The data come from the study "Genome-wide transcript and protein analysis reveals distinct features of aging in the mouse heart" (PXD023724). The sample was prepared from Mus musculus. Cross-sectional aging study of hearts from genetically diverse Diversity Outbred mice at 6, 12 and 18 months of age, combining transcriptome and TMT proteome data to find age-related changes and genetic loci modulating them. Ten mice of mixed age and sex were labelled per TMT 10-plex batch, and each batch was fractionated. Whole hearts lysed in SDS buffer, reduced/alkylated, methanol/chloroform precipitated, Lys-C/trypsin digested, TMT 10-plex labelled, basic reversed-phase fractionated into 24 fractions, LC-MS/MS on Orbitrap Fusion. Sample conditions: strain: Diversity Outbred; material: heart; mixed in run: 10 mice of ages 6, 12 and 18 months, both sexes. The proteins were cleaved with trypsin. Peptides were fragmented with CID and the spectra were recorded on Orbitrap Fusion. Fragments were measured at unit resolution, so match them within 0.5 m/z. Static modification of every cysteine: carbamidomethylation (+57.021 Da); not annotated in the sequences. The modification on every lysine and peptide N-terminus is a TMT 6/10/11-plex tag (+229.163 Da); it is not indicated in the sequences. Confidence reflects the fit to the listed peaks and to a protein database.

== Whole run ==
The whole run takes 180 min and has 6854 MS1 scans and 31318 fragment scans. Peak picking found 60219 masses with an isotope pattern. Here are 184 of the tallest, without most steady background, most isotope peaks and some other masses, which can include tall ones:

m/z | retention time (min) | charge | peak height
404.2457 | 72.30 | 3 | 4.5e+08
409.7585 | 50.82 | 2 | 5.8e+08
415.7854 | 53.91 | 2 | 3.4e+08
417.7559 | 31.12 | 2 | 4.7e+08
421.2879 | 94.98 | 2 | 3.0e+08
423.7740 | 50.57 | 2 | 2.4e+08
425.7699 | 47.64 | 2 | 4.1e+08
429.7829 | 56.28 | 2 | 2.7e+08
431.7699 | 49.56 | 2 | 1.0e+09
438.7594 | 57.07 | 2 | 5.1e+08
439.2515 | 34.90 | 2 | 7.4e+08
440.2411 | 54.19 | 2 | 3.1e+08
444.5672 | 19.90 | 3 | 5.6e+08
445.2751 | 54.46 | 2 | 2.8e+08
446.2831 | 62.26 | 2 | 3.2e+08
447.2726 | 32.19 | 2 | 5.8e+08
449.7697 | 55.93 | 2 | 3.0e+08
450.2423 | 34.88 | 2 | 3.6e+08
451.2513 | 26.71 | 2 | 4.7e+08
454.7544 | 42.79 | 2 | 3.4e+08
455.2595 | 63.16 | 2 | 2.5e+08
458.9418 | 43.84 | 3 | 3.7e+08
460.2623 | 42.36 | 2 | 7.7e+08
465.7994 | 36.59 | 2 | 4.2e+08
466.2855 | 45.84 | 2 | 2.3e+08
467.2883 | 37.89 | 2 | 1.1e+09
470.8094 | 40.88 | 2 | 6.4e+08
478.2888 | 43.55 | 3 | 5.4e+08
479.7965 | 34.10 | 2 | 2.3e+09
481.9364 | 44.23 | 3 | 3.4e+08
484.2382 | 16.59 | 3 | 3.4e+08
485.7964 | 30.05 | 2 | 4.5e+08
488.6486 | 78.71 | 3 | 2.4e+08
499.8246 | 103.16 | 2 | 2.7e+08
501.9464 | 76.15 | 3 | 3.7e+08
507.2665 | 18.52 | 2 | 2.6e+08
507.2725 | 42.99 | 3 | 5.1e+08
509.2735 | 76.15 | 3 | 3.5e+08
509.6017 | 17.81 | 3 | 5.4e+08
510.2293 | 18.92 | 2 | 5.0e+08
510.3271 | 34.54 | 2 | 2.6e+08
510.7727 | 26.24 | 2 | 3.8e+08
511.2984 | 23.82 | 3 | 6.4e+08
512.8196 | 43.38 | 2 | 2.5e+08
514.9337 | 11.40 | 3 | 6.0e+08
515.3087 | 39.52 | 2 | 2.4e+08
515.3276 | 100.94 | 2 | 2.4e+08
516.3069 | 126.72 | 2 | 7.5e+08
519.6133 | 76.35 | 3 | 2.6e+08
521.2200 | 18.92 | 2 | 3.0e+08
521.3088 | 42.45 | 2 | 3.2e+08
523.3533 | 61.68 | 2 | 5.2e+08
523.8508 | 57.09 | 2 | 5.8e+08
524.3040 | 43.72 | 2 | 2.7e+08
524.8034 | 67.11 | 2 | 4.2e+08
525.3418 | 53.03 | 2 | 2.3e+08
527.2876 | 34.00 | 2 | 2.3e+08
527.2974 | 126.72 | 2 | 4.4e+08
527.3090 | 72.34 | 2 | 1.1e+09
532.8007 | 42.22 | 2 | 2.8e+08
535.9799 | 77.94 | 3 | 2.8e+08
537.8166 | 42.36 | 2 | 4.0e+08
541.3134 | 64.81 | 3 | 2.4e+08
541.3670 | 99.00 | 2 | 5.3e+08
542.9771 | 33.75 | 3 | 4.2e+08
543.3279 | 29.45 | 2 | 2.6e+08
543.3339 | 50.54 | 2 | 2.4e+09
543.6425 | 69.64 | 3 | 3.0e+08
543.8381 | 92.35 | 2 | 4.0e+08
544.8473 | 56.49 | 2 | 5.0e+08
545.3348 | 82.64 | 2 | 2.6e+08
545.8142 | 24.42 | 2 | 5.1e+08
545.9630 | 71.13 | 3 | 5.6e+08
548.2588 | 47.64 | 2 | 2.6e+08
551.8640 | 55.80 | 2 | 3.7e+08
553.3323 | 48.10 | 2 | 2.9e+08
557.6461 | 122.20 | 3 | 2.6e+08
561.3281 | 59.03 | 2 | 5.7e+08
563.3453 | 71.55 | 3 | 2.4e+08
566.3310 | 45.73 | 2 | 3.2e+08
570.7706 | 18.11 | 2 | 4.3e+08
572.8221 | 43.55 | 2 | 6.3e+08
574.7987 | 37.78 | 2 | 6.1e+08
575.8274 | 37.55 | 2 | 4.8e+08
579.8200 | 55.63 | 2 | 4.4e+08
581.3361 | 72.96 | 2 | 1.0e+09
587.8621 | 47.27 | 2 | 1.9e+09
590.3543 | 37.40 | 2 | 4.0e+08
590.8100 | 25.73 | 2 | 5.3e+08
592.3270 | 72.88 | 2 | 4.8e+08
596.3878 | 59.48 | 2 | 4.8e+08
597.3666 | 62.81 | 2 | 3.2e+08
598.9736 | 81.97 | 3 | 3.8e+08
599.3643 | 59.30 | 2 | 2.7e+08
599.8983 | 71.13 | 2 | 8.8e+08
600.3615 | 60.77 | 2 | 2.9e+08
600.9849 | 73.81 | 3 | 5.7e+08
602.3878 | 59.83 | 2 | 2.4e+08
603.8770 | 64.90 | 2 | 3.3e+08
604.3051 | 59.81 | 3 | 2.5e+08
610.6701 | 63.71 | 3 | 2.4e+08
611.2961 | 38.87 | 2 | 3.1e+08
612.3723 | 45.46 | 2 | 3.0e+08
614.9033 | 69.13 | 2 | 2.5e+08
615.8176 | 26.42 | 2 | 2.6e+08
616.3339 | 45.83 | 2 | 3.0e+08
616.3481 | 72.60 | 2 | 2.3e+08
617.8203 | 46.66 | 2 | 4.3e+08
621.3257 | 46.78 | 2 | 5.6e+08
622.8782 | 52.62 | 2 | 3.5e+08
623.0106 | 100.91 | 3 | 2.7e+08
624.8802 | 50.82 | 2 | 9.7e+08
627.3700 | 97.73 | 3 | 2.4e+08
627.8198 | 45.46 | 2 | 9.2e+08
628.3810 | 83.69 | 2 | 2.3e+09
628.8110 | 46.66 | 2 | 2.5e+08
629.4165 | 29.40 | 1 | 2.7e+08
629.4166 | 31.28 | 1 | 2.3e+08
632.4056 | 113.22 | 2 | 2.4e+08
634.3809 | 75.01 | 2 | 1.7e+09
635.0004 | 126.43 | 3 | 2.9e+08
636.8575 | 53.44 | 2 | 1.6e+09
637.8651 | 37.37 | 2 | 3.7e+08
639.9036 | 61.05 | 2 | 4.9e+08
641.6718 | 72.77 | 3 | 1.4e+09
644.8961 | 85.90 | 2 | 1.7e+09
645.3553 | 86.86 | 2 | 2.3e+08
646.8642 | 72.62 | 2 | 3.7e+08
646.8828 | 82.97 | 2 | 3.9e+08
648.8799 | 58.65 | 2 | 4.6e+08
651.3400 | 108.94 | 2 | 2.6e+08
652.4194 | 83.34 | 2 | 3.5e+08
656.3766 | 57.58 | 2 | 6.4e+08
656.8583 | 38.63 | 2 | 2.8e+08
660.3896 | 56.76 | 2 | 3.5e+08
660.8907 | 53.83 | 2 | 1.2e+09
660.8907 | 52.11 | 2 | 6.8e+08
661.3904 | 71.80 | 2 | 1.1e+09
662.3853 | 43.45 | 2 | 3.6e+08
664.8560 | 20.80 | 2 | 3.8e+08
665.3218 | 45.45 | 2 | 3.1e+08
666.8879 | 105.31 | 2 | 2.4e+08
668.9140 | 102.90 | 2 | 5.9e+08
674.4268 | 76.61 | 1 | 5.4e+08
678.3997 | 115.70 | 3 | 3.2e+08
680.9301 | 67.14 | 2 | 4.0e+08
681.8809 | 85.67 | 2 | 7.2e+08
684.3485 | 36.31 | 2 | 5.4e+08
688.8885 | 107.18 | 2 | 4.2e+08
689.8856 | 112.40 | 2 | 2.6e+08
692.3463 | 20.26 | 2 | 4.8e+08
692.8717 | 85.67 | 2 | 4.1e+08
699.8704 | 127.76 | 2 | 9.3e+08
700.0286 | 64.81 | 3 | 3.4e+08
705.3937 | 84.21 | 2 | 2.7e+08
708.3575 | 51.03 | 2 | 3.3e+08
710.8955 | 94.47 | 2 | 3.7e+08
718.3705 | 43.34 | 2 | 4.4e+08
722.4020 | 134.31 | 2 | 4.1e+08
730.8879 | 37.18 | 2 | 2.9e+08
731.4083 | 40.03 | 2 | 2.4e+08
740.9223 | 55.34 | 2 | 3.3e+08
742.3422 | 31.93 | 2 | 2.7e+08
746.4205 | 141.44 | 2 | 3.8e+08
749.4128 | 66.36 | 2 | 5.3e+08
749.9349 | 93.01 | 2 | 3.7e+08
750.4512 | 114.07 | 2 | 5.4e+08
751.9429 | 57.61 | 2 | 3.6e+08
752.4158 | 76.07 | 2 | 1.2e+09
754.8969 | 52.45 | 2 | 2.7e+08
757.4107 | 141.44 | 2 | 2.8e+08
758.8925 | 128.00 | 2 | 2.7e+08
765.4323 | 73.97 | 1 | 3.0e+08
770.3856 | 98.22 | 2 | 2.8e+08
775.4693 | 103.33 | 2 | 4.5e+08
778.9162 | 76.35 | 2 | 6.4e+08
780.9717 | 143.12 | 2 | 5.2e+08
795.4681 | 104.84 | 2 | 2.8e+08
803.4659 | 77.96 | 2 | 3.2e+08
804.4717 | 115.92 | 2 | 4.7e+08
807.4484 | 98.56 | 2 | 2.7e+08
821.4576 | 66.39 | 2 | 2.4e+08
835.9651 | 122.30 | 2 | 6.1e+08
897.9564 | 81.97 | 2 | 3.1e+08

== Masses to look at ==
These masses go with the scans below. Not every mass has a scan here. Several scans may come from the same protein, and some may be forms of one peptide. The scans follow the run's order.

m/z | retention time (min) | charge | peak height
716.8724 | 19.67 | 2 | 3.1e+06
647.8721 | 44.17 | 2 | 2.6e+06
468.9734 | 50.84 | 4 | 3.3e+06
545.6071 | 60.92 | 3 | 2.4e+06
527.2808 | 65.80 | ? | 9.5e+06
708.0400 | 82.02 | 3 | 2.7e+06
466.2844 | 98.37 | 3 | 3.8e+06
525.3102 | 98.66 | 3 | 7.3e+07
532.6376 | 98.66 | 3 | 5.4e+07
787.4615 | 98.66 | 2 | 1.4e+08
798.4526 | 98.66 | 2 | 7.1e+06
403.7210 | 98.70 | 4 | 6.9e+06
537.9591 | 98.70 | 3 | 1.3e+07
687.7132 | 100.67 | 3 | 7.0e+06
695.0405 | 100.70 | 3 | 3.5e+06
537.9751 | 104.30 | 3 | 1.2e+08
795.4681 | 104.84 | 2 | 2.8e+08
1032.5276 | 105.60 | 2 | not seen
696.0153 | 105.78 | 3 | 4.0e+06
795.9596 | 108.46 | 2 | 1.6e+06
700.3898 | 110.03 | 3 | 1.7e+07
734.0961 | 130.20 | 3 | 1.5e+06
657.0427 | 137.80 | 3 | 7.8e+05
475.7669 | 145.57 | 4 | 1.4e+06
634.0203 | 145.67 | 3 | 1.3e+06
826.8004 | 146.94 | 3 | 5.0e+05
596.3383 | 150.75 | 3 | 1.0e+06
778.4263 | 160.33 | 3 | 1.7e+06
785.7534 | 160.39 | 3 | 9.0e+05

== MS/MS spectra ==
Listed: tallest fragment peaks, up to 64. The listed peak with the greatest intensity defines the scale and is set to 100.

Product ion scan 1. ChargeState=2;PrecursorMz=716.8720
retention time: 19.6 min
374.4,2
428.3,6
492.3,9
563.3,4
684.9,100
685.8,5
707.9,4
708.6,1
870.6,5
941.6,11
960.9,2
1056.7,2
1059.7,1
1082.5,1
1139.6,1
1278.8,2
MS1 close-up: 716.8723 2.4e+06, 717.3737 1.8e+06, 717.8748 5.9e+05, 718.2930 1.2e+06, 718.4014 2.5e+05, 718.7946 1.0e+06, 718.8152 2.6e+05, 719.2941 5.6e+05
Candidate: M[Oxidation]DAPVSGGVGAAR, fairly confident
Source protein: 3-hydroxyisobutyrate dehydrogenase, mitochondrial (Hibadh, Q99L13)
Assigned peaks: {"374.4": "y4", "492.3": "b2", "563.3": "b3", "707.9": "prec-H2O²⁺", "870.6": "y10", "941.6": "y11", "1056.7": "y12", "1059.7": "b9"}

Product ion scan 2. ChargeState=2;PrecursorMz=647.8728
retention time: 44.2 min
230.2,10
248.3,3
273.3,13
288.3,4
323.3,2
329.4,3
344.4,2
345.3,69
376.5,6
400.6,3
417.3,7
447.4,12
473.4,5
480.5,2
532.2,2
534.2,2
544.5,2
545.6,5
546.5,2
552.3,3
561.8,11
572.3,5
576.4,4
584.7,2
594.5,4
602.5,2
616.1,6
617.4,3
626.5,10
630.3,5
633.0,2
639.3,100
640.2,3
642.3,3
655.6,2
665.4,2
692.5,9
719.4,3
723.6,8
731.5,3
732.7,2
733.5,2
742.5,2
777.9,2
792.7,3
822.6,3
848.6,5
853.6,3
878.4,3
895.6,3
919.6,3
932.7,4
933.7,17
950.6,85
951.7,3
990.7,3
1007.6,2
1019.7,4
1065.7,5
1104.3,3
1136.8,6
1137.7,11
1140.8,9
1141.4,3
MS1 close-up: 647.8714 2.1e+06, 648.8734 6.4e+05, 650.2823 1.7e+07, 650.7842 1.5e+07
Candidate: N[Deamidated]QVFEAK, fairly confident; alternatively NQ[Deamidated]VFEAK, doubtful
Source protein: Glutathione S-transferase Mu 7 (Gstm7, Q80W21)
Assigned peaks, taking the likeliest candidate: {"345.3": "b1", "376.5": "y1", "447.4": "y2", "473.4": "b2", "544.5": "a3", "576.4": "y3", "639.3": "prec-H2O²⁺", "719.4": "b4", "723.6": "y4", "822.6": "y5", "848.6": "b5", "919.6": "b6", "932.7": "y6-H2O", "933.7": "y6-NH3", "950.6": "y6", "951.7": "y6 iso1"}

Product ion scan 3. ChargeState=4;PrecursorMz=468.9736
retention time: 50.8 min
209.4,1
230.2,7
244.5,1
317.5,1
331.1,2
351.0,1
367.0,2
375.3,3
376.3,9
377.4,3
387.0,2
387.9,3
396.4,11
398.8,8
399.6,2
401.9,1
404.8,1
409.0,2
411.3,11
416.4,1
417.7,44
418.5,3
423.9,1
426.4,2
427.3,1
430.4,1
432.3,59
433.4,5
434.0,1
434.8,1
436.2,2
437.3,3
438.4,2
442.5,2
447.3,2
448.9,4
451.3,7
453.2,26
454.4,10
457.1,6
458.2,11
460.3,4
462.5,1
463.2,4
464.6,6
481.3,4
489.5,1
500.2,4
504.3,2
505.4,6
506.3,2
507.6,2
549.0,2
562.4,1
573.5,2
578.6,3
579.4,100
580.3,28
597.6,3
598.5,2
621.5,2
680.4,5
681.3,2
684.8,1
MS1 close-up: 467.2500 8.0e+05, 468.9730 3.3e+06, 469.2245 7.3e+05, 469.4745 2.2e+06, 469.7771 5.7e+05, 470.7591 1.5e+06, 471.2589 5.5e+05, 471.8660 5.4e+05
Candidate: SFDTPPPPM[Oxidation]DEK with a calcium ion in place of two protons (+37.947 Da) (unlocalised), fairly confident
Source protein: Phosphoglycerate mutase 2 (Pgam2, O70250)
Assigned peaks: {"376.3": "y1", "377.4": "y1 iso1", "505.4": "y2", "506.3": "y2 iso1", "549.0": "y7²⁺", "579.4": "b3", "580.3": "b3 iso1", "680.4": "b4", "681.3": "b4 iso1"}

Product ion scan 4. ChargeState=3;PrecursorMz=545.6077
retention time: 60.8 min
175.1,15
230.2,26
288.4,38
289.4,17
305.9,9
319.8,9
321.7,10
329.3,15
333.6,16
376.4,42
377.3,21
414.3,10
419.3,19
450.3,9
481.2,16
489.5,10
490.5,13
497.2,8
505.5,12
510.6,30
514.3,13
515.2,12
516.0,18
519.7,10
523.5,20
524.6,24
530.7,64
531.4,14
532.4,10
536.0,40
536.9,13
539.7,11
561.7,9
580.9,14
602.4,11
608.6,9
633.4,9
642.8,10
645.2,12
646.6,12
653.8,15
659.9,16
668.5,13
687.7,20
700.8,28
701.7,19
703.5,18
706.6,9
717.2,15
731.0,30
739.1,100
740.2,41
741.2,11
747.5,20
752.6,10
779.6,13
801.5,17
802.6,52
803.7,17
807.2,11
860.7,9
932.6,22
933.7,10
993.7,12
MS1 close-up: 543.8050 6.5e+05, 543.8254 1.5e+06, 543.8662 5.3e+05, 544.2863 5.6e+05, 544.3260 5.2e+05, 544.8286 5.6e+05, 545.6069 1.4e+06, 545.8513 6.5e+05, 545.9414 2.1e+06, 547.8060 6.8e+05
Candidate: not identified

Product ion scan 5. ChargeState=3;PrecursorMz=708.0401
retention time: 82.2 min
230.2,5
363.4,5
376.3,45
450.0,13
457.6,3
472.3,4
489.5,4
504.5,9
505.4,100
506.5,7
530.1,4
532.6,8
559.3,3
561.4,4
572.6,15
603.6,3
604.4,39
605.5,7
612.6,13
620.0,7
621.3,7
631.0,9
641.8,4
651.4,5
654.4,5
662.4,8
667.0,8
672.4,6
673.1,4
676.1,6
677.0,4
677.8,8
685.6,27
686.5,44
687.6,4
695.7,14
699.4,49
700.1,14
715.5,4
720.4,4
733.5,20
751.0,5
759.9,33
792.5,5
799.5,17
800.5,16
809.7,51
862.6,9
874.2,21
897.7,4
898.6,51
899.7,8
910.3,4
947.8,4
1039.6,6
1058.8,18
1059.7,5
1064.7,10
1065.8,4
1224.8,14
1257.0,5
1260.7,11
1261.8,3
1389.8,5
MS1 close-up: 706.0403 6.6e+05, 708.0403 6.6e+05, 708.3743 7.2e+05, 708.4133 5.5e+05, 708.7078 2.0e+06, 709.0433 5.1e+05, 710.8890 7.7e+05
Candidate: TIQLNVCN[Deamidated]SEEVEK, fairly confident
Source protein: D-beta-hydroxybutyrate dehydrogenase, mitochondrial (Bdh1, Q80XN0)
Assigned peaks: {"376.3": "y1", "450.0": "b6²⁺", "505.4": "y2", "506.5": "y2 iso1", "530.1": "b7²⁺", "532.6": "y7²⁺", "572.6": "b3", "604.4": "y3", "605.5": "y3 iso1", "631.0": "b9²⁺", "662.4": "y9²⁺", "685.6": "b4", "686.5": "b10-H2O²⁺", "695.7": "b10²⁺", "715.5": "y4-H2O", "733.5": "y4", "751.0": "b11-H2O²⁺", "759.9": "b11²⁺", "799.5": "b5", "809.7": "b12²⁺", "862.6": "y5", "874.2": "b13²⁺", "898.6": "b6", "899.7": "b6 iso1", "1058.8": "b7", "1059.7": "b7 iso1", "1064.7": "y7", "1065.8": "y7 iso1", "1224.8": "y8", "1260.7": "b9", "1261.8": "b9 iso1", "1389.8": "b10"}

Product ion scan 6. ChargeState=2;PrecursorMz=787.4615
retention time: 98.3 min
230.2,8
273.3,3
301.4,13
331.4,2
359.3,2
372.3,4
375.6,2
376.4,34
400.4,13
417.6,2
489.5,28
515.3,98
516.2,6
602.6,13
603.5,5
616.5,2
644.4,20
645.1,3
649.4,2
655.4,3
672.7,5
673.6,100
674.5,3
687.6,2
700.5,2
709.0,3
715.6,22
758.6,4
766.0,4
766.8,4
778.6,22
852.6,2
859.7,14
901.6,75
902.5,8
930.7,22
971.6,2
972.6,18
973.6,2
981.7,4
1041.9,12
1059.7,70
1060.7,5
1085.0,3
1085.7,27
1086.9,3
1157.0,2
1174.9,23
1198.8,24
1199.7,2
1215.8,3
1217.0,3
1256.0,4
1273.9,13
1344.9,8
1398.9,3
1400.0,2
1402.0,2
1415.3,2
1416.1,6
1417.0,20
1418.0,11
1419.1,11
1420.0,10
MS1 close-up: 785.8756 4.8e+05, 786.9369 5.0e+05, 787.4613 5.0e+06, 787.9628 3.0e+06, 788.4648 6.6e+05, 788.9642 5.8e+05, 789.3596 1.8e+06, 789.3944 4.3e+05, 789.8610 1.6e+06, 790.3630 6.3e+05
Candidate: AVDEAADALLK, confident
Source protein: MICOS complex subunit Mic60 (Immt, Q8CAQ8)
Assigned peaks: {"273.3": "a1", "301.4": "b1", "359.3": "y1-NH3", "372.3": "a2", "376.4": "y1", "400.4": "b2", "489.5": "y2", "515.3": "b3", "516.2": "b3 iso1", "602.6": "y3", "603.5": "y3 iso1", "616.5": "a4", "644.4": "b4", "673.6": "y4", "674.5": "y4 iso1", "687.6": "a5", "715.6": "b5", "758.6": "a6", "778.6": "prec-H2O²⁺", "859.7": "y6", "901.6": "b7", "902.5": "b7 iso1", "930.7": "y7", "972.6": "b8", "973.6": "b8 iso1", "1059.7": "y8", "1060.7": "y8 iso1", "1085.7": "b9", "1086.9": "b9 iso1", "1174.9": "y9", "1198.8": "b10", "1199.7": "b10 iso1", "1273.9": "y10"}

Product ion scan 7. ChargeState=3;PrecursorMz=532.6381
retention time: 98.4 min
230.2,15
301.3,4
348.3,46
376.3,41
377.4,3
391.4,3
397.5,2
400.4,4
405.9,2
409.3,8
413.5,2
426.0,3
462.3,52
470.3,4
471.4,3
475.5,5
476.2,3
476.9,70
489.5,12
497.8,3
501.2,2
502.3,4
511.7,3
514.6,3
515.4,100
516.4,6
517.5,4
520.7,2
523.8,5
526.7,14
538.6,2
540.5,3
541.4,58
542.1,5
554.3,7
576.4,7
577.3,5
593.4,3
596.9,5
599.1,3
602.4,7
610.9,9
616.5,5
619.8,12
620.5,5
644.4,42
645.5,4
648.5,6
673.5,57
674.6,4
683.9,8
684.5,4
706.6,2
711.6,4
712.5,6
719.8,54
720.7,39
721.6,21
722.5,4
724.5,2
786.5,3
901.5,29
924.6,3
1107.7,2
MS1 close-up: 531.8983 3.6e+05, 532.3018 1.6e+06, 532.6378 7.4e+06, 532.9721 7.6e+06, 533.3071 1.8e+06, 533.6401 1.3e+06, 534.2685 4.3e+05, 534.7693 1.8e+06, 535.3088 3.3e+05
Against scan 6, this peptide measures about 21.98 Da heavier. Recurring here: that scan's b1, b2, b3, b4, y1, y2 and y4. Shifted by that mass: that scan's b9 to 1107.7.
Candidate: AVDEAADALLK and a sodium ion in place of a proton (+21.982 Da), position not fixed by the fragments, fairly confident
Source protein: MICOS complex subunit Mic60 (Immt, Q8CAQ8)
Assigned peaks: {"301.3": "b1", "376.3": "y1", "377.4": "y1 iso1", "400.4": "b2", "405.9": "y5²⁺", "462.3": "b7²⁺", "476.9": "y7²⁺", "489.5": "y2", "497.8": "b8²⁺", "515.4": "b3", "516.4": "b3 iso1", "526.7": "prec-H2O³⁺", "541.4": "y8²⁺", "554.3": "b9²⁺", "610.9": "b10²⁺", "644.4": "b4", "645.5": "b4 iso1", "648.5": "y10²⁺", "673.5": "y4", "674.6": "y4 iso1", "786.5": "b6", "1107.7": "b9"}

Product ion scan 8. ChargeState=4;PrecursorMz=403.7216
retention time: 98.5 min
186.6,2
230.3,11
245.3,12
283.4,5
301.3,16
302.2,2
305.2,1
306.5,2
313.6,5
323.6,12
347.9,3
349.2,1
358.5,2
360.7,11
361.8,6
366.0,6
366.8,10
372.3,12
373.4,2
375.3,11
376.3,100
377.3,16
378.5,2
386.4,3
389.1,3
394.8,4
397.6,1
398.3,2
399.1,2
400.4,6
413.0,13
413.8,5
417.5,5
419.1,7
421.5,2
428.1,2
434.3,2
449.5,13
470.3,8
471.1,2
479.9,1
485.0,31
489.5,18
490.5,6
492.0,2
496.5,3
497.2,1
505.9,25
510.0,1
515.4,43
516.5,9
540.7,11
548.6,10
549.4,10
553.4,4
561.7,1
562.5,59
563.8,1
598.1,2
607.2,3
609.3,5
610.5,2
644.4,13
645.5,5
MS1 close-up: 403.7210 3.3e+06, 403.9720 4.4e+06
Compared with scan 6, the neutral mass is about 37.95 Da heavier. Recurring here: that scan's b1, b2, b3, b4, y1 and y2.
Candidate: AVDEAADALLK with a calcium ion in place of two protons (+37.947 Da); the site is not settled, fairly confident
Source protein: MICOS complex subunit Mic60 (Immt, Q8CAQ8)
Assigned peaks: {"245.3": "y2²⁺", "301.3": "b1", "372.3": "a2", "376.3": "y1", "377.3": "y1 iso1", "400.4": "b2", "449.5": "y6²⁺", "470.3": "b7²⁺", "485.0": "y7²⁺", "489.5": "y2", "490.5": "y2 iso1", "505.9": "b8²⁺", "515.4": "b3", "516.5": "b3 iso1", "562.5": "b9²⁺", "644.4": "b4", "645.5": "b4 iso1"}

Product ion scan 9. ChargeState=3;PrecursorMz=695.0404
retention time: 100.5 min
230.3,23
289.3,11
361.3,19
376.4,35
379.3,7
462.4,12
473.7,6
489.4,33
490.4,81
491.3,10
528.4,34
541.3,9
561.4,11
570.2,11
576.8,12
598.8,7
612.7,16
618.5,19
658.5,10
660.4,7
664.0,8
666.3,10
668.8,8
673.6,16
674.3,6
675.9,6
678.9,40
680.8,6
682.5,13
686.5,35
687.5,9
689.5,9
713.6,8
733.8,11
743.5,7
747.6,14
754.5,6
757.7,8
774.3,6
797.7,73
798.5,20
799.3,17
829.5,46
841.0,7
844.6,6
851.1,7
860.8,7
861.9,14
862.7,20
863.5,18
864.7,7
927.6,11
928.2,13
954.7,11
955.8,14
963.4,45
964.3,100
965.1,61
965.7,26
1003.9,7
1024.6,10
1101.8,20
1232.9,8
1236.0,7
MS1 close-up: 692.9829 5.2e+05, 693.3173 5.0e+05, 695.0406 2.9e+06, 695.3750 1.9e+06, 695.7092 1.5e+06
Candidate: none found

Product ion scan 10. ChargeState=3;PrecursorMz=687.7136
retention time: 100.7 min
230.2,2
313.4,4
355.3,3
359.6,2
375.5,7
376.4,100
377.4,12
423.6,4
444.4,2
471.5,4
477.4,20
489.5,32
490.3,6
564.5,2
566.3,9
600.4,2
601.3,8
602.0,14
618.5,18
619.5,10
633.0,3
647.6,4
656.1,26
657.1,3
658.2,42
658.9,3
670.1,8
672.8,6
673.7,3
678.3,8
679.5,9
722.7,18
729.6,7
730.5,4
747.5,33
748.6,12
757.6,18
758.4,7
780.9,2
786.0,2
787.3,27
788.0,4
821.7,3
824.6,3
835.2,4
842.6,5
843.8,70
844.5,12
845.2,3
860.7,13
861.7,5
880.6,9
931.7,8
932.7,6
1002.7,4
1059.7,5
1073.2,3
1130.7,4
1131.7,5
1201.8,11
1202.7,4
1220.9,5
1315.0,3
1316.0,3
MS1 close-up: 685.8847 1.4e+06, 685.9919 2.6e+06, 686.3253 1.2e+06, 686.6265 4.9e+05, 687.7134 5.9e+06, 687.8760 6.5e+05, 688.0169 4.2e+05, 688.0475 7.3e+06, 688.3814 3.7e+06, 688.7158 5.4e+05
Candidate: MEPAVSSQAAIEELK, confident
Source protein: SH3 domain-containing kinase-binding protein 1 (Sh3kbp1, Q8R550)
Assigned peaks: {"376.4": "y1", "377.4": "y1 iso1", "471.5": "y2-H2O", "489.5": "y2", "618.5": "y3", "619.5": "y3 iso1", "658.2": "b11²⁺", "722.7": "b12²⁺", "747.5": "y4", "748.6": "y4 iso1", "757.6": "b5", "758.4": "b5 iso1", "787.3": "b13²⁺", "843.8": "b14²⁺", "844.5": "b6", "860.7": "y5", "861.7": "y5 iso1", "931.7": "y6", "1002.7": "y7", "1059.7": "b8", "1201.8": "b10", "1202.7": "b10 iso1"}

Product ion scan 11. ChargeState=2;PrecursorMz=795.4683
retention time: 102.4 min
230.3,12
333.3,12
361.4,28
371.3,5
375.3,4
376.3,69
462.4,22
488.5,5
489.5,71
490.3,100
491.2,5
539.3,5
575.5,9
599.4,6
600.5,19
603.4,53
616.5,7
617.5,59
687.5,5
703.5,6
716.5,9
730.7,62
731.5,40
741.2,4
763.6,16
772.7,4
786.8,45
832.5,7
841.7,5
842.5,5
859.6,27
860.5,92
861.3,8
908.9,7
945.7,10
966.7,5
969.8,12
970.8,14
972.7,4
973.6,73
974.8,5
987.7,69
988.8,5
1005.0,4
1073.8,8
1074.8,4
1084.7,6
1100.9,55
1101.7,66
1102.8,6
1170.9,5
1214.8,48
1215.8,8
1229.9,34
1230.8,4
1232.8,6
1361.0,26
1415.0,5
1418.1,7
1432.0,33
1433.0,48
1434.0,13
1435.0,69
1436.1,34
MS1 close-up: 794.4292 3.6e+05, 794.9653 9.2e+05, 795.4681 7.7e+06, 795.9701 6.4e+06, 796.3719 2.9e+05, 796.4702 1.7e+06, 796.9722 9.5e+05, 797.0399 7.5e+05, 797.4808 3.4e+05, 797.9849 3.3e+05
Candidate: MEIQEIQLK, tentative; alternatively MELQEIQLK, tentative
Source protein: Tropomyosin alpha-1 chain (Tpm1, P58771) (or a close relative)
Assigned peaks, taking the likeliest candidate: {"333.3": "a1", "361.4": "b1", "376.3": "y1", "462.4": "a2", "489.5": "y2", "490.3": "b2", "491.2": "b2 iso1", "575.5": "a3", "600.5": "y3-NH3", "603.4": "b3", "617.5": "y3", "703.5": "a4", "730.7": "y4", "786.8": "prec-H2O²⁺", "832.5": "a5", "841.7": "y5-H2O", "859.6": "y5", "860.5": "b5", "861.3": "b5 iso1", "945.7": "a6", "973.6": "b6", "974.8": "b6 iso1", "987.7": "y6", "988.8": "y6 iso1", "1084.7": "b7-NH3", "1100.9": "y7", "1101.7": "b7", "1102.8": "b7 iso1", "1214.8": "b8", "1215.8": "b8 iso1", "1229.9": "y8", "1230.8": "y8 iso1"}

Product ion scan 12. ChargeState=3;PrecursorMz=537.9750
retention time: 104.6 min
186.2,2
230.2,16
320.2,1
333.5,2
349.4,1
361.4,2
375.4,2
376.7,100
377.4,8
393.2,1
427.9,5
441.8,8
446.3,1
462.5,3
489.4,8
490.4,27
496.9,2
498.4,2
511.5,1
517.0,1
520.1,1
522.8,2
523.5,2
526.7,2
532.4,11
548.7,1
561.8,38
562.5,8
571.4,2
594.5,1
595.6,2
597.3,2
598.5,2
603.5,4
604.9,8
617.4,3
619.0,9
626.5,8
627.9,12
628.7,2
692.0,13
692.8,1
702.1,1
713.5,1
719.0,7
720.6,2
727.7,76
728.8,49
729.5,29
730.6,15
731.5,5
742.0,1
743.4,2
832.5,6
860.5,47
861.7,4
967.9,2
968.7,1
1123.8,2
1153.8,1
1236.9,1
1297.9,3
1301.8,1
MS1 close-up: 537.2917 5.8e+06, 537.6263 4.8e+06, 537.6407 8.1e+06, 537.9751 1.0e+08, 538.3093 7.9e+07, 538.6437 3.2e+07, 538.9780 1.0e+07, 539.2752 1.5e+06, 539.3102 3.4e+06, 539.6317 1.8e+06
Candidate: MEIQEIQLK plus a sodium ion in place of a proton (+21.982 Da), site not determined, tentative; alternatively MELQEIQLK + a sodium ion in place of a proton (+21.982 Da) (site open), doubtful
Source protein: Tropomyosin alpha-1 chain (Tpm1, P58771) (or a close relative)
Assigned peaks, taking the likeliest candidate: {"376.7": "y1", "462.5": "a2", "489.4": "y2 or b6-H2O²⁺", "490.4": "b2", "532.4": "prec-H2O³⁺", "561.8": "y7²⁺", "603.5": "b3", "619.0": "b8²⁺", "626.5": "y8²⁺"}

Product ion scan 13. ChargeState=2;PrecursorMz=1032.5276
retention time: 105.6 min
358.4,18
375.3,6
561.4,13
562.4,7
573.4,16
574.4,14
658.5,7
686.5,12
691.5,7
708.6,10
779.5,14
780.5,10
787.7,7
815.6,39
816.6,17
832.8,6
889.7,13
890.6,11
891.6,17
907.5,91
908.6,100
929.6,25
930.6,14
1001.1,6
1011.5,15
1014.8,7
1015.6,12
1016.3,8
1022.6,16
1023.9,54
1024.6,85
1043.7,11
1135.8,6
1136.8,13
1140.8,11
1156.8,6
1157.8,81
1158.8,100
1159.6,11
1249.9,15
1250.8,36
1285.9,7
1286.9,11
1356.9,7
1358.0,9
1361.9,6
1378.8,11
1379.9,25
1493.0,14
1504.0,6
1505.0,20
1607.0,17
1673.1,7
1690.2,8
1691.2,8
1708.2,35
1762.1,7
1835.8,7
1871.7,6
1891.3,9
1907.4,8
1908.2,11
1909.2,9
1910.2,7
Candidate: QTNLENLDQAFSVAER, confident
Source protein: Plectin (Plec, Q9QXS1)
Assigned peaks: {"358.4": "b1", "375.3": "y3", "561.4": "y5", "573.4": "b3", "658.5": "a4", "686.5": "b4", "691.5": "y6-NH3", "708.6": "y6", "779.5": "y7", "787.7": "a5", "815.6": "b5", "816.6": "b5 iso1", "907.5": "y8", "929.6": "b6", "930.6": "b6 iso1", "1014.8": "a7", "1022.6": "y9", "1023.9": "prec-H2O²⁺", "1024.6": "b7-H2O", "1135.8": "y10", "1157.8": "b8", "1249.9": "y11", "1285.9": "b9", "1356.9": "b10", "1361.9": "y12-NH3", "1378.8": "y12", "1504.0": "b11", "1673.1": "b13-NH3"}

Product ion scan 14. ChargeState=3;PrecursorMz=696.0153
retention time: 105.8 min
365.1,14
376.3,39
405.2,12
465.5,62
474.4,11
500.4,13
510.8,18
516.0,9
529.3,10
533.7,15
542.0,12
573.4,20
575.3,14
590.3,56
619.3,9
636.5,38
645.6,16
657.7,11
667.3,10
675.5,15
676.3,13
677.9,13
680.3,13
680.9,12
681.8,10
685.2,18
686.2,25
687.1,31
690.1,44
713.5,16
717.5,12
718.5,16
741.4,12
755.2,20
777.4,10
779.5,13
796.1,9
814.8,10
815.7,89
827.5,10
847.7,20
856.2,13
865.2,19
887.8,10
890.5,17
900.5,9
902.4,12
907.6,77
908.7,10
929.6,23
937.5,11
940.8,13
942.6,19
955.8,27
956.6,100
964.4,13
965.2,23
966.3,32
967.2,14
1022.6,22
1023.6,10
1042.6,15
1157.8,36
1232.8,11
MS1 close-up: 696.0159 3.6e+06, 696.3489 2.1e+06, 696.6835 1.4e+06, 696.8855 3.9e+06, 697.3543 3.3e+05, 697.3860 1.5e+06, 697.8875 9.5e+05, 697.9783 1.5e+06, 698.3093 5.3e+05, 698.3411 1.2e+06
Relative to scan 13, this peptide measures about 21.98 Da heavier. Recurring here: that scan's b3, b5, b6, y7 and y8. Moved by the same mass: that scan's y10 to 1157.8.
Candidate: QTNLENLDQAFSVAER + a sodium ion in place of a proton (+21.982 Da) (site open), fairly confident
Source protein: Plectin (Plec, Q9QXS1)
Assigned peaks: {"465.5": "b6²⁺", "474.4": "y4", "573.4": "b3", "590.3": "b8²⁺", "636.5": "y11²⁺", "645.6": "b9-H2O²⁺", "779.5": "y7", "814.8": "y14²⁺", "815.7": "b5", "847.7": "b13-H2O²⁺", "865.2": "y15²⁺", "907.6": "y8", "908.7": "y8 iso1", "929.6": "b6", "956.6": "b15²⁺", "1042.6": "b7", "1157.8": "y10"}

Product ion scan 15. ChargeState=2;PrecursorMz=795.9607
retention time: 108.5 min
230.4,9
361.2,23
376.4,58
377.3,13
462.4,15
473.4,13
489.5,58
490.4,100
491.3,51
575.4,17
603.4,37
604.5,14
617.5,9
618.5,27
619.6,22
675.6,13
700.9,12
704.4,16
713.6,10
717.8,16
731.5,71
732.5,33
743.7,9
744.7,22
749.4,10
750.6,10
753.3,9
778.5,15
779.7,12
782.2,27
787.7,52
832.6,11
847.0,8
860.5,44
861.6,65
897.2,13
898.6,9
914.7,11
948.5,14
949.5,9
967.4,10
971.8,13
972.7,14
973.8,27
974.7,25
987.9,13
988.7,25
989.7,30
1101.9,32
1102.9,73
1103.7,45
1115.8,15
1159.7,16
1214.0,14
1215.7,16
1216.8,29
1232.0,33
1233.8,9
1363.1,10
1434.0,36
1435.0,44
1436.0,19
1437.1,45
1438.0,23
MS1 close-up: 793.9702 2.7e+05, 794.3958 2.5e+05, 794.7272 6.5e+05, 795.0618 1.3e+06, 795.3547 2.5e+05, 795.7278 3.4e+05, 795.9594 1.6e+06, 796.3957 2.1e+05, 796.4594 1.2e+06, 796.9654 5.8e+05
Candidate: MEIQEIQ[Deamidated]LK, tentative; alternatively MELQEIQ[Deamidated]LK, doubtful
Source protein: Tropomyosin alpha-1 chain (Tpm1, P58771) (or a close relative)
Assigned peaks, taking the likeliest candidate: {"361.2": "b1", "376.4": "y1", "377.3": "y1 iso1", "462.4": "a2", "489.5": "y2", "490.4": "b2", "575.4": "a3", "603.4": "b3", "604.5": "b3 iso1", "618.5": "y3", "713.6": "b4-H2O", "731.5": "y4 or b4", "860.5": "b5 or y5", "973.8": "b6", "988.7": "y6", "1101.9": "y7", "1215.7": "b8"}

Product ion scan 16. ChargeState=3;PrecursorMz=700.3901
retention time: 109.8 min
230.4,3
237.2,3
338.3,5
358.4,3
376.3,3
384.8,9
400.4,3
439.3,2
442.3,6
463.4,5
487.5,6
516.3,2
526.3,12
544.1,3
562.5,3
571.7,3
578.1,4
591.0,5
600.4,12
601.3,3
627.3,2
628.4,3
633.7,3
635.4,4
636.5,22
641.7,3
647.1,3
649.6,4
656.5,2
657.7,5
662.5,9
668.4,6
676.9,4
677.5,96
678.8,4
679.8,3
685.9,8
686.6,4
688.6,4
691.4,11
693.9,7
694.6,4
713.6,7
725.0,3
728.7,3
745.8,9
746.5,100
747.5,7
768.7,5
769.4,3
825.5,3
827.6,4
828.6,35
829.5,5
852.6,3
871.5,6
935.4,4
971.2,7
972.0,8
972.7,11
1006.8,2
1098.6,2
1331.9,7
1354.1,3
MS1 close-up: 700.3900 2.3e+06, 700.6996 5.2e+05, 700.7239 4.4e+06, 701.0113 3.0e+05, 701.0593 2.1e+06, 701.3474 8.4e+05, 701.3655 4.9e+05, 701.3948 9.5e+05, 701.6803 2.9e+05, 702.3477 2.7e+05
Candidate: GSLLIDSSTIDPSVSK and a sodium ion in place of a proton (+21.982 Da), position not fixed by the fragments, fairly confident
Source protein: 3-hydroxyisobutyrate dehydrogenase, mitochondrial (Hibadh, Q99L13)
Assigned peaks: {"358.4": "y1-H2O", "376.3": "y1", "442.3": "y6²⁺", "463.4": "y2", "487.5": "b3", "562.5": "y3", "600.4": "b4", "601.3": "b4 iso1", "636.5": "y10²⁺", "649.6": "y4", "677.5": "b11²⁺", "693.9": "y11²⁺", "713.6": "b5", "746.5": "y5", "747.5": "y5 iso1", "828.6": "b6", "829.5": "b6 iso1"}

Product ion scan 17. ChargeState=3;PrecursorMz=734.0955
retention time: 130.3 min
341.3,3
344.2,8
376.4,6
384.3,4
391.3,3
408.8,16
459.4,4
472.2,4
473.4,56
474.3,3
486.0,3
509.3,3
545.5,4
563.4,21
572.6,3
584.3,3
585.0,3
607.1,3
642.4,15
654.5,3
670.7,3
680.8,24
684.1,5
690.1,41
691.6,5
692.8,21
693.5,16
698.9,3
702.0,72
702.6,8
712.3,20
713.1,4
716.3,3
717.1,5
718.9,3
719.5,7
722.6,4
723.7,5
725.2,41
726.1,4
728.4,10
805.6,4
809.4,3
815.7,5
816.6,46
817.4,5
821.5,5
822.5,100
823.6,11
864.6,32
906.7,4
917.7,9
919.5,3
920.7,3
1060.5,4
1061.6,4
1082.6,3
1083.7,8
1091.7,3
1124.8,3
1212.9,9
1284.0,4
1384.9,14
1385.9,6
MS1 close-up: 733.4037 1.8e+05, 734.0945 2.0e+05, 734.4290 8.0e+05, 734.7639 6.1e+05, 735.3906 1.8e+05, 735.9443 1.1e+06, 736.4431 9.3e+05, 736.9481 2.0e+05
Candidate: VSSGYVPPPVATPFVPK, confident
Source protein: Zyxin (Zyx, Q62523)
Assigned peaks: {"376.4": "y1", "408.8": "y5²⁺", "459.4": "y6²⁺", "473.4": "y2", "474.3": "y2 iso1", "572.6": "y3", "607.1": "b10²⁺", "642.4": "b11²⁺", "684.1": "b12-H2O²⁺", "690.1": "y11²⁺", "692.8": "b12²⁺", "702.6": "y4-NH3", "719.5": "y4", "728.4": "prec-H2O³⁺", "816.6": "y5", "817.4": "y5 iso1", "822.5": "b6", "823.6": "b6 iso1", "864.6": "b15²⁺", "917.7": "y6", "919.5": "b7", "1212.9": "b10", "1284.0": "b11", "1384.9": "b12", "1385.9": "b12 iso1"}

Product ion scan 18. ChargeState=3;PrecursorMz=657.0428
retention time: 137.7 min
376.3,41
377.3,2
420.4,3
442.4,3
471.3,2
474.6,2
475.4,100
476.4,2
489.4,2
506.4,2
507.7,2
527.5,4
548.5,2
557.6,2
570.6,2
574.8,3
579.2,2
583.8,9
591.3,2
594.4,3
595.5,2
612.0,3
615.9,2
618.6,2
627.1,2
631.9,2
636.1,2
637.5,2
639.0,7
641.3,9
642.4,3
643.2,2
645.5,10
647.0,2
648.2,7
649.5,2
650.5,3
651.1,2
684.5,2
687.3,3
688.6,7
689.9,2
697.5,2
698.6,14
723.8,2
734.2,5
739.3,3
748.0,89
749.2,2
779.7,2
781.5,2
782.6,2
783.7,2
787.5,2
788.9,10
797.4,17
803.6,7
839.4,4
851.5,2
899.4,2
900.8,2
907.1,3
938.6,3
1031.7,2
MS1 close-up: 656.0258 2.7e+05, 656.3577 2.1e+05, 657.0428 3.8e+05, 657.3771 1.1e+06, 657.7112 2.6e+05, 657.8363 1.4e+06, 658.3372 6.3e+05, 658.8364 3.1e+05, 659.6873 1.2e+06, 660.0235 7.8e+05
Candidate: LHN[Deamidated]MIVDLDNVVK, fairly confident
Source protein: MICOS complex subunit Mic60 (Immt, Q8CAQ8)
Assigned peaks: {"376.3": "y1", "377.3": "y1 iso1", "475.4": "y2", "476.4": "y2 iso1", "527.5": "b7²⁺", "583.8": "b8²⁺", "641.3": "b9²⁺", "688.6": "y4", "698.6": "b10²⁺", "748.0": "b11²⁺", "797.4": "b12²⁺", "803.6": "y5", "938.6": "b6"}

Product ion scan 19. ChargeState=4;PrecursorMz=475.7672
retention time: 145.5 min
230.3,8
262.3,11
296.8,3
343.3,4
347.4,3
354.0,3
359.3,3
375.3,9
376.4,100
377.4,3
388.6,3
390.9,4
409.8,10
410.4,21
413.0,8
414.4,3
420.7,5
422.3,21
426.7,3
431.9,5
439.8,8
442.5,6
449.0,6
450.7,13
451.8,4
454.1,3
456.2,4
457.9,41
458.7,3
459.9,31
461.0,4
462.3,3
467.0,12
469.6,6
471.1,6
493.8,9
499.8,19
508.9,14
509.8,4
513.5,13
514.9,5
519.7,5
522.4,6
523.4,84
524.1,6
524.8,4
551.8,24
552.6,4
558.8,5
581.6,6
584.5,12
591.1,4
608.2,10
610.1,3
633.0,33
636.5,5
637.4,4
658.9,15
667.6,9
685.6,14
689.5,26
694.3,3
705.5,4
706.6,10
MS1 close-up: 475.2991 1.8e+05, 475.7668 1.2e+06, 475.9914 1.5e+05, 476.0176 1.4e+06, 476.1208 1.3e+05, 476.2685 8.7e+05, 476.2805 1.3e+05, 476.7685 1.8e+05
Candidate: IVAATLSDPELFK with a calcium ion in place of two protons (+37.947 Da); the site is not settled, fairly confident
Source protein: Aspartate aminotransferase, cytoplasmic (Got1, P05201)
Assigned peaks: {"262.3": "y2²⁺", "343.3": "b1", "359.3": "y1-NH3", "376.4": "y1", "377.4": "y1 iso1", "414.4": "a2", "442.5": "b2", "513.5": "b3", "523.4": "y2", "551.8": "y7²⁺", "584.5": "b4", "633.0": "b10²⁺", "636.5": "y3", "658.9": "y9²⁺", "667.6": "b5-H2O", "685.6": "b5", "689.5": "b11²⁺"}

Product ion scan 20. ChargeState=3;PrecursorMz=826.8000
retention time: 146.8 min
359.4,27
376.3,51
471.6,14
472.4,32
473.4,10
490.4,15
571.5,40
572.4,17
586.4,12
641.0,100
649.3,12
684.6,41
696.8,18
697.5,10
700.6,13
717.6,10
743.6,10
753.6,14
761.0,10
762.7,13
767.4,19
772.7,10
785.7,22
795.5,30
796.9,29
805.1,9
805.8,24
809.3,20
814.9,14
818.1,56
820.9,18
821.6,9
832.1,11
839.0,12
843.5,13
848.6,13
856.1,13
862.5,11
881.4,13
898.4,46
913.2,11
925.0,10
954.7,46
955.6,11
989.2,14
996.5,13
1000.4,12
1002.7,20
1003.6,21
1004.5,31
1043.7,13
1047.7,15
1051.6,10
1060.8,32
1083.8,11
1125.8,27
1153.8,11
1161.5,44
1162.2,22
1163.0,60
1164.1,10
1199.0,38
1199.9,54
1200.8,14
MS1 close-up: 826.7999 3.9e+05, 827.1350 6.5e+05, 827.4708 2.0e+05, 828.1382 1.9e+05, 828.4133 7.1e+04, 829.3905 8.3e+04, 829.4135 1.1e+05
Candidate: no peptide assigned

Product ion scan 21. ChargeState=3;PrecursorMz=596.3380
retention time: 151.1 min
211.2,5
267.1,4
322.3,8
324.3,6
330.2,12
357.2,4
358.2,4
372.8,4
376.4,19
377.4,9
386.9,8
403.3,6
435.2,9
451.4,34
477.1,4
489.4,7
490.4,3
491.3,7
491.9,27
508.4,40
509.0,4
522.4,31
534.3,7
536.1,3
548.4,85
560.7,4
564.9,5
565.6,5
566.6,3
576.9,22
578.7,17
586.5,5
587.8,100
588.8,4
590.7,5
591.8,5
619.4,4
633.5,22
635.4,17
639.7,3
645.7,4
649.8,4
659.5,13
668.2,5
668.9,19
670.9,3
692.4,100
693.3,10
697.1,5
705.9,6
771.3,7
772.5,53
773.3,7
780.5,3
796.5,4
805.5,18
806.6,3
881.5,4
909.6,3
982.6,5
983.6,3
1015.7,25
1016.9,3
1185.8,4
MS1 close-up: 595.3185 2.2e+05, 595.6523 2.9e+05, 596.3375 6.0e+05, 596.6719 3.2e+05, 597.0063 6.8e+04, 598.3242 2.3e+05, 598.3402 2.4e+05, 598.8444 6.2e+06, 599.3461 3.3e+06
Candidate: HEYLPILGLAEFR, confident
Source protein: Aspartate aminotransferase, cytoplasmic (Got1, P05201)
Assigned peaks: {"322.3": "y2", "330.2": "b3²⁺", "386.9": "b4²⁺", "403.3": "y7²⁺", "435.2": "b5²⁺", "451.4": "y3", "491.9": "b6²⁺", "508.4": "y9²⁺", "522.4": "y4", "548.4": "b7²⁺", "564.9": "y10²⁺", "576.9": "b8²⁺", "633.5": "b9²⁺", "635.4": "y5", "659.5": "b3", "668.9": "b10²⁺", "692.4": "y6", "693.3": "y6 iso1", "772.5": "b4", "773.3": "b4 iso1", "805.5": "y7", "806.6": "y7 iso1", "982.6": "b6", "983.6": "b6 iso1", "1015.7": "y9", "1016.9": "y9 iso1"}

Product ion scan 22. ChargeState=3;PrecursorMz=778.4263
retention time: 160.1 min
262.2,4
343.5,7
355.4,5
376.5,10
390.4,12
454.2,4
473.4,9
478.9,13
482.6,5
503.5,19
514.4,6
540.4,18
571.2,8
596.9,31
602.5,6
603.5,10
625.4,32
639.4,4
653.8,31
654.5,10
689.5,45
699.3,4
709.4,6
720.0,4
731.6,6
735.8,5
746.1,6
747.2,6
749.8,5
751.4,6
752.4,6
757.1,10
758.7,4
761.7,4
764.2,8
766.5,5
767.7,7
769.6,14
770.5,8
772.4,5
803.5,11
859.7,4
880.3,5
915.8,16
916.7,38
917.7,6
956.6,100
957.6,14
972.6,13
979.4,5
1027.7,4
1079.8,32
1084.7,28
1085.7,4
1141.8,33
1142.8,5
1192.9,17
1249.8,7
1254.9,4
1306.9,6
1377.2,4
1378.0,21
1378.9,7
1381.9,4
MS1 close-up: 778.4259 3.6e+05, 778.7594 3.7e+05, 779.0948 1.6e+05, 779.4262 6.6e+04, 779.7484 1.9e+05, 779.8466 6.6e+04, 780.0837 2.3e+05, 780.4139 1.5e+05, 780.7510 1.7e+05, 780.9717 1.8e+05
Candidate: IPFTDIYIGGAPQEVLQSR, confident
Source protein: Laminin subunit alpha-4 (Lama4, P97927)
Assigned peaks: {"262.2": "y2", "343.5": "b1", "390.4": "y3", "478.9": "y8²⁺", "503.5": "y4", "514.4": "y9²⁺", "540.4": "b7²⁺", "571.2": "y11²⁺", "596.9": "b8²⁺", "602.5": "y5", "625.4": "b9²⁺", "653.8": "b10²⁺", "689.5": "b11²⁺", "709.4": "y13²⁺", "731.6": "y6", "757.1": "y14-H2O²⁺", "803.5": "b5", "859.7": "y7", "916.7": "b6", "917.7": "b6 iso1", "956.6": "y8", "957.6": "y8 iso1", "972.6": "b16²⁺", "1027.7": "y9", "1079.8": "b7", "1084.7": "y10", "1085.7": "y10 iso1", "1141.8": "y11", "1142.8": "y11 iso1", "1192.9": "b8", "1249.8": "b9", "1254.9": "y12", "1306.9": "b10", "1378.0": "b11", "1378.9": "b11 iso1"}

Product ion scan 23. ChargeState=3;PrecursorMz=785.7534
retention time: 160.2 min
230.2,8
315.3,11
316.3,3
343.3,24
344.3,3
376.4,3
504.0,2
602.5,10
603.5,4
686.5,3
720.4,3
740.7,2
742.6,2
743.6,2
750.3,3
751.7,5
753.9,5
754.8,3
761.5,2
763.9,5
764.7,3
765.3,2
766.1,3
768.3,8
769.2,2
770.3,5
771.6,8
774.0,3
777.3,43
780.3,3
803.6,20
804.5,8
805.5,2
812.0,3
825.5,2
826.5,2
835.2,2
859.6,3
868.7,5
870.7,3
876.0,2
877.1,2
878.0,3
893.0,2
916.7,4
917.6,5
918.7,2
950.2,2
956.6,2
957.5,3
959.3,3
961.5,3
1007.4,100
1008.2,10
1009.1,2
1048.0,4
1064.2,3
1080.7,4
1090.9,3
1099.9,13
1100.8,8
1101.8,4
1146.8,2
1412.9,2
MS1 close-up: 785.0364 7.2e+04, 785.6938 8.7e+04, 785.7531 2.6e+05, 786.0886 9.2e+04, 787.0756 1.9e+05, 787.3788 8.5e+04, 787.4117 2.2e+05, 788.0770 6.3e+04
Candidate: no reliable match

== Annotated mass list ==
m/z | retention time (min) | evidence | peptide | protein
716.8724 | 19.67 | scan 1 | M[Oxidation]DAPVSGGVGAAR | Hibadh
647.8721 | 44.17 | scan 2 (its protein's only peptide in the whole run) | N[Deamidated]QVFEAK (site uncertain) | Gstm7 (rests on one peptide)
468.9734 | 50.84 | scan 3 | SFDTPPPPM[Oxidation]DEK, carrying a calcium ion in place of two protons (+37.947 Da) at an undetermined site | Pgam2
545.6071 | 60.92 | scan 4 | no label | -
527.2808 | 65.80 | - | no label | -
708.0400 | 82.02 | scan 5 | TIQLNVCN[Deamidated]SEEVEK | Bdh1
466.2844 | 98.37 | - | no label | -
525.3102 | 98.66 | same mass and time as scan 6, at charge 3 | AVDEAADALLK | Immt
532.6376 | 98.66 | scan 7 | AVDEAADALLK plus a sodium ion in place of a proton (+21.982 Da), site not determined | Immt
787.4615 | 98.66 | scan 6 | AVDEAADALLK | Immt
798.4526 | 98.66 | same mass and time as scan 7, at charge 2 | AVDEAADALLK with a sodium ion in place of a proton (+21.982 Da) (unlocalised) | Immt
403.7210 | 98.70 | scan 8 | AVDEAADALLK with a calcium ion in place of two protons (+37.947 Da); the site is not settled | Immt
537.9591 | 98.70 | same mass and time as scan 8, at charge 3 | AVDEAADALLK, carrying a calcium ion in place of two protons (+37.947 Da) at an undetermined site | Immt
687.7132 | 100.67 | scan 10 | MEPAVSSQAAIEELK | Sh3kbp1
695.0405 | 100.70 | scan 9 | no label | -
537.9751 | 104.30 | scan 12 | MEIQEIQLK, carrying a sodium ion in place of a proton (+21.982 Da) at an undetermined site (I or L uncertain) | Tpm1 (or a close relative)
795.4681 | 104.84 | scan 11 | MEIQEIQLK (I or L uncertain) | Tpm1 (or a close relative)
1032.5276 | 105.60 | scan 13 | QTNLENLDQAFSVAER | Plec
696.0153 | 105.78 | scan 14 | QTNLENLDQAFSVAER, carrying a sodium ion in place of a proton (+21.982 Da) at an undetermined site | Plec
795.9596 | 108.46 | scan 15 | MEIQEIQ[Deamidated]LK (I or L uncertain) | Tpm1 (or a close relative)
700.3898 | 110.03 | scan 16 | GSLLIDSSTIDPSVSK plus a sodium ion in place of a proton (+21.982 Da), site not determined | Hibadh
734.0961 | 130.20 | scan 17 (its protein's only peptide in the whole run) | VSSGYVPPPVATPFVPK | Zyx (rests on one peptide)
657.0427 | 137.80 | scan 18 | LHN[Deamidated]MIVDLDNVVK | Immt
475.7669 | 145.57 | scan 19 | IVAATLSDPELFK plus a calcium ion in place of two protons (+37.947 Da), site not determined | Got1
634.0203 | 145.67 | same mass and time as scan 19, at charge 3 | IVAATLSDPELFK with a calcium ion in place of two protons (+37.947 Da); the site is not settled | Got1
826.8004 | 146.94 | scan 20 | no label | -
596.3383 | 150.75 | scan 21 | HEYLPILGLAEFR | Got1
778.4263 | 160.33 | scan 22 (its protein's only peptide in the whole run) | IPFTDIYIGGAPQEVLQSR | Lama4 (rests on one peptide)
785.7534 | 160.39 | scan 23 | no label | -

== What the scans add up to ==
- Scans 1 and 16: 2 peptides of 3-hydroxyisobutyrate dehydrogenase, mitochondrial (Hibadh, Q99L13). These scans cover residues 125-140 and 154-166 of its 335 residues.
- Scans 6, 7, 8 and 18: 2 peptides of MICOS complex subunit Mic60 (Immt, Q8CAQ8). These scans cover residues 286-296 and 330-342 of its 757 residues.
- Scans 19 and 21: 2 peptides of Aspartate aminotransferase, cytoplasmic (Got1, P05201). These scans cover residues 69-81 and 306-318 of its 413 residues.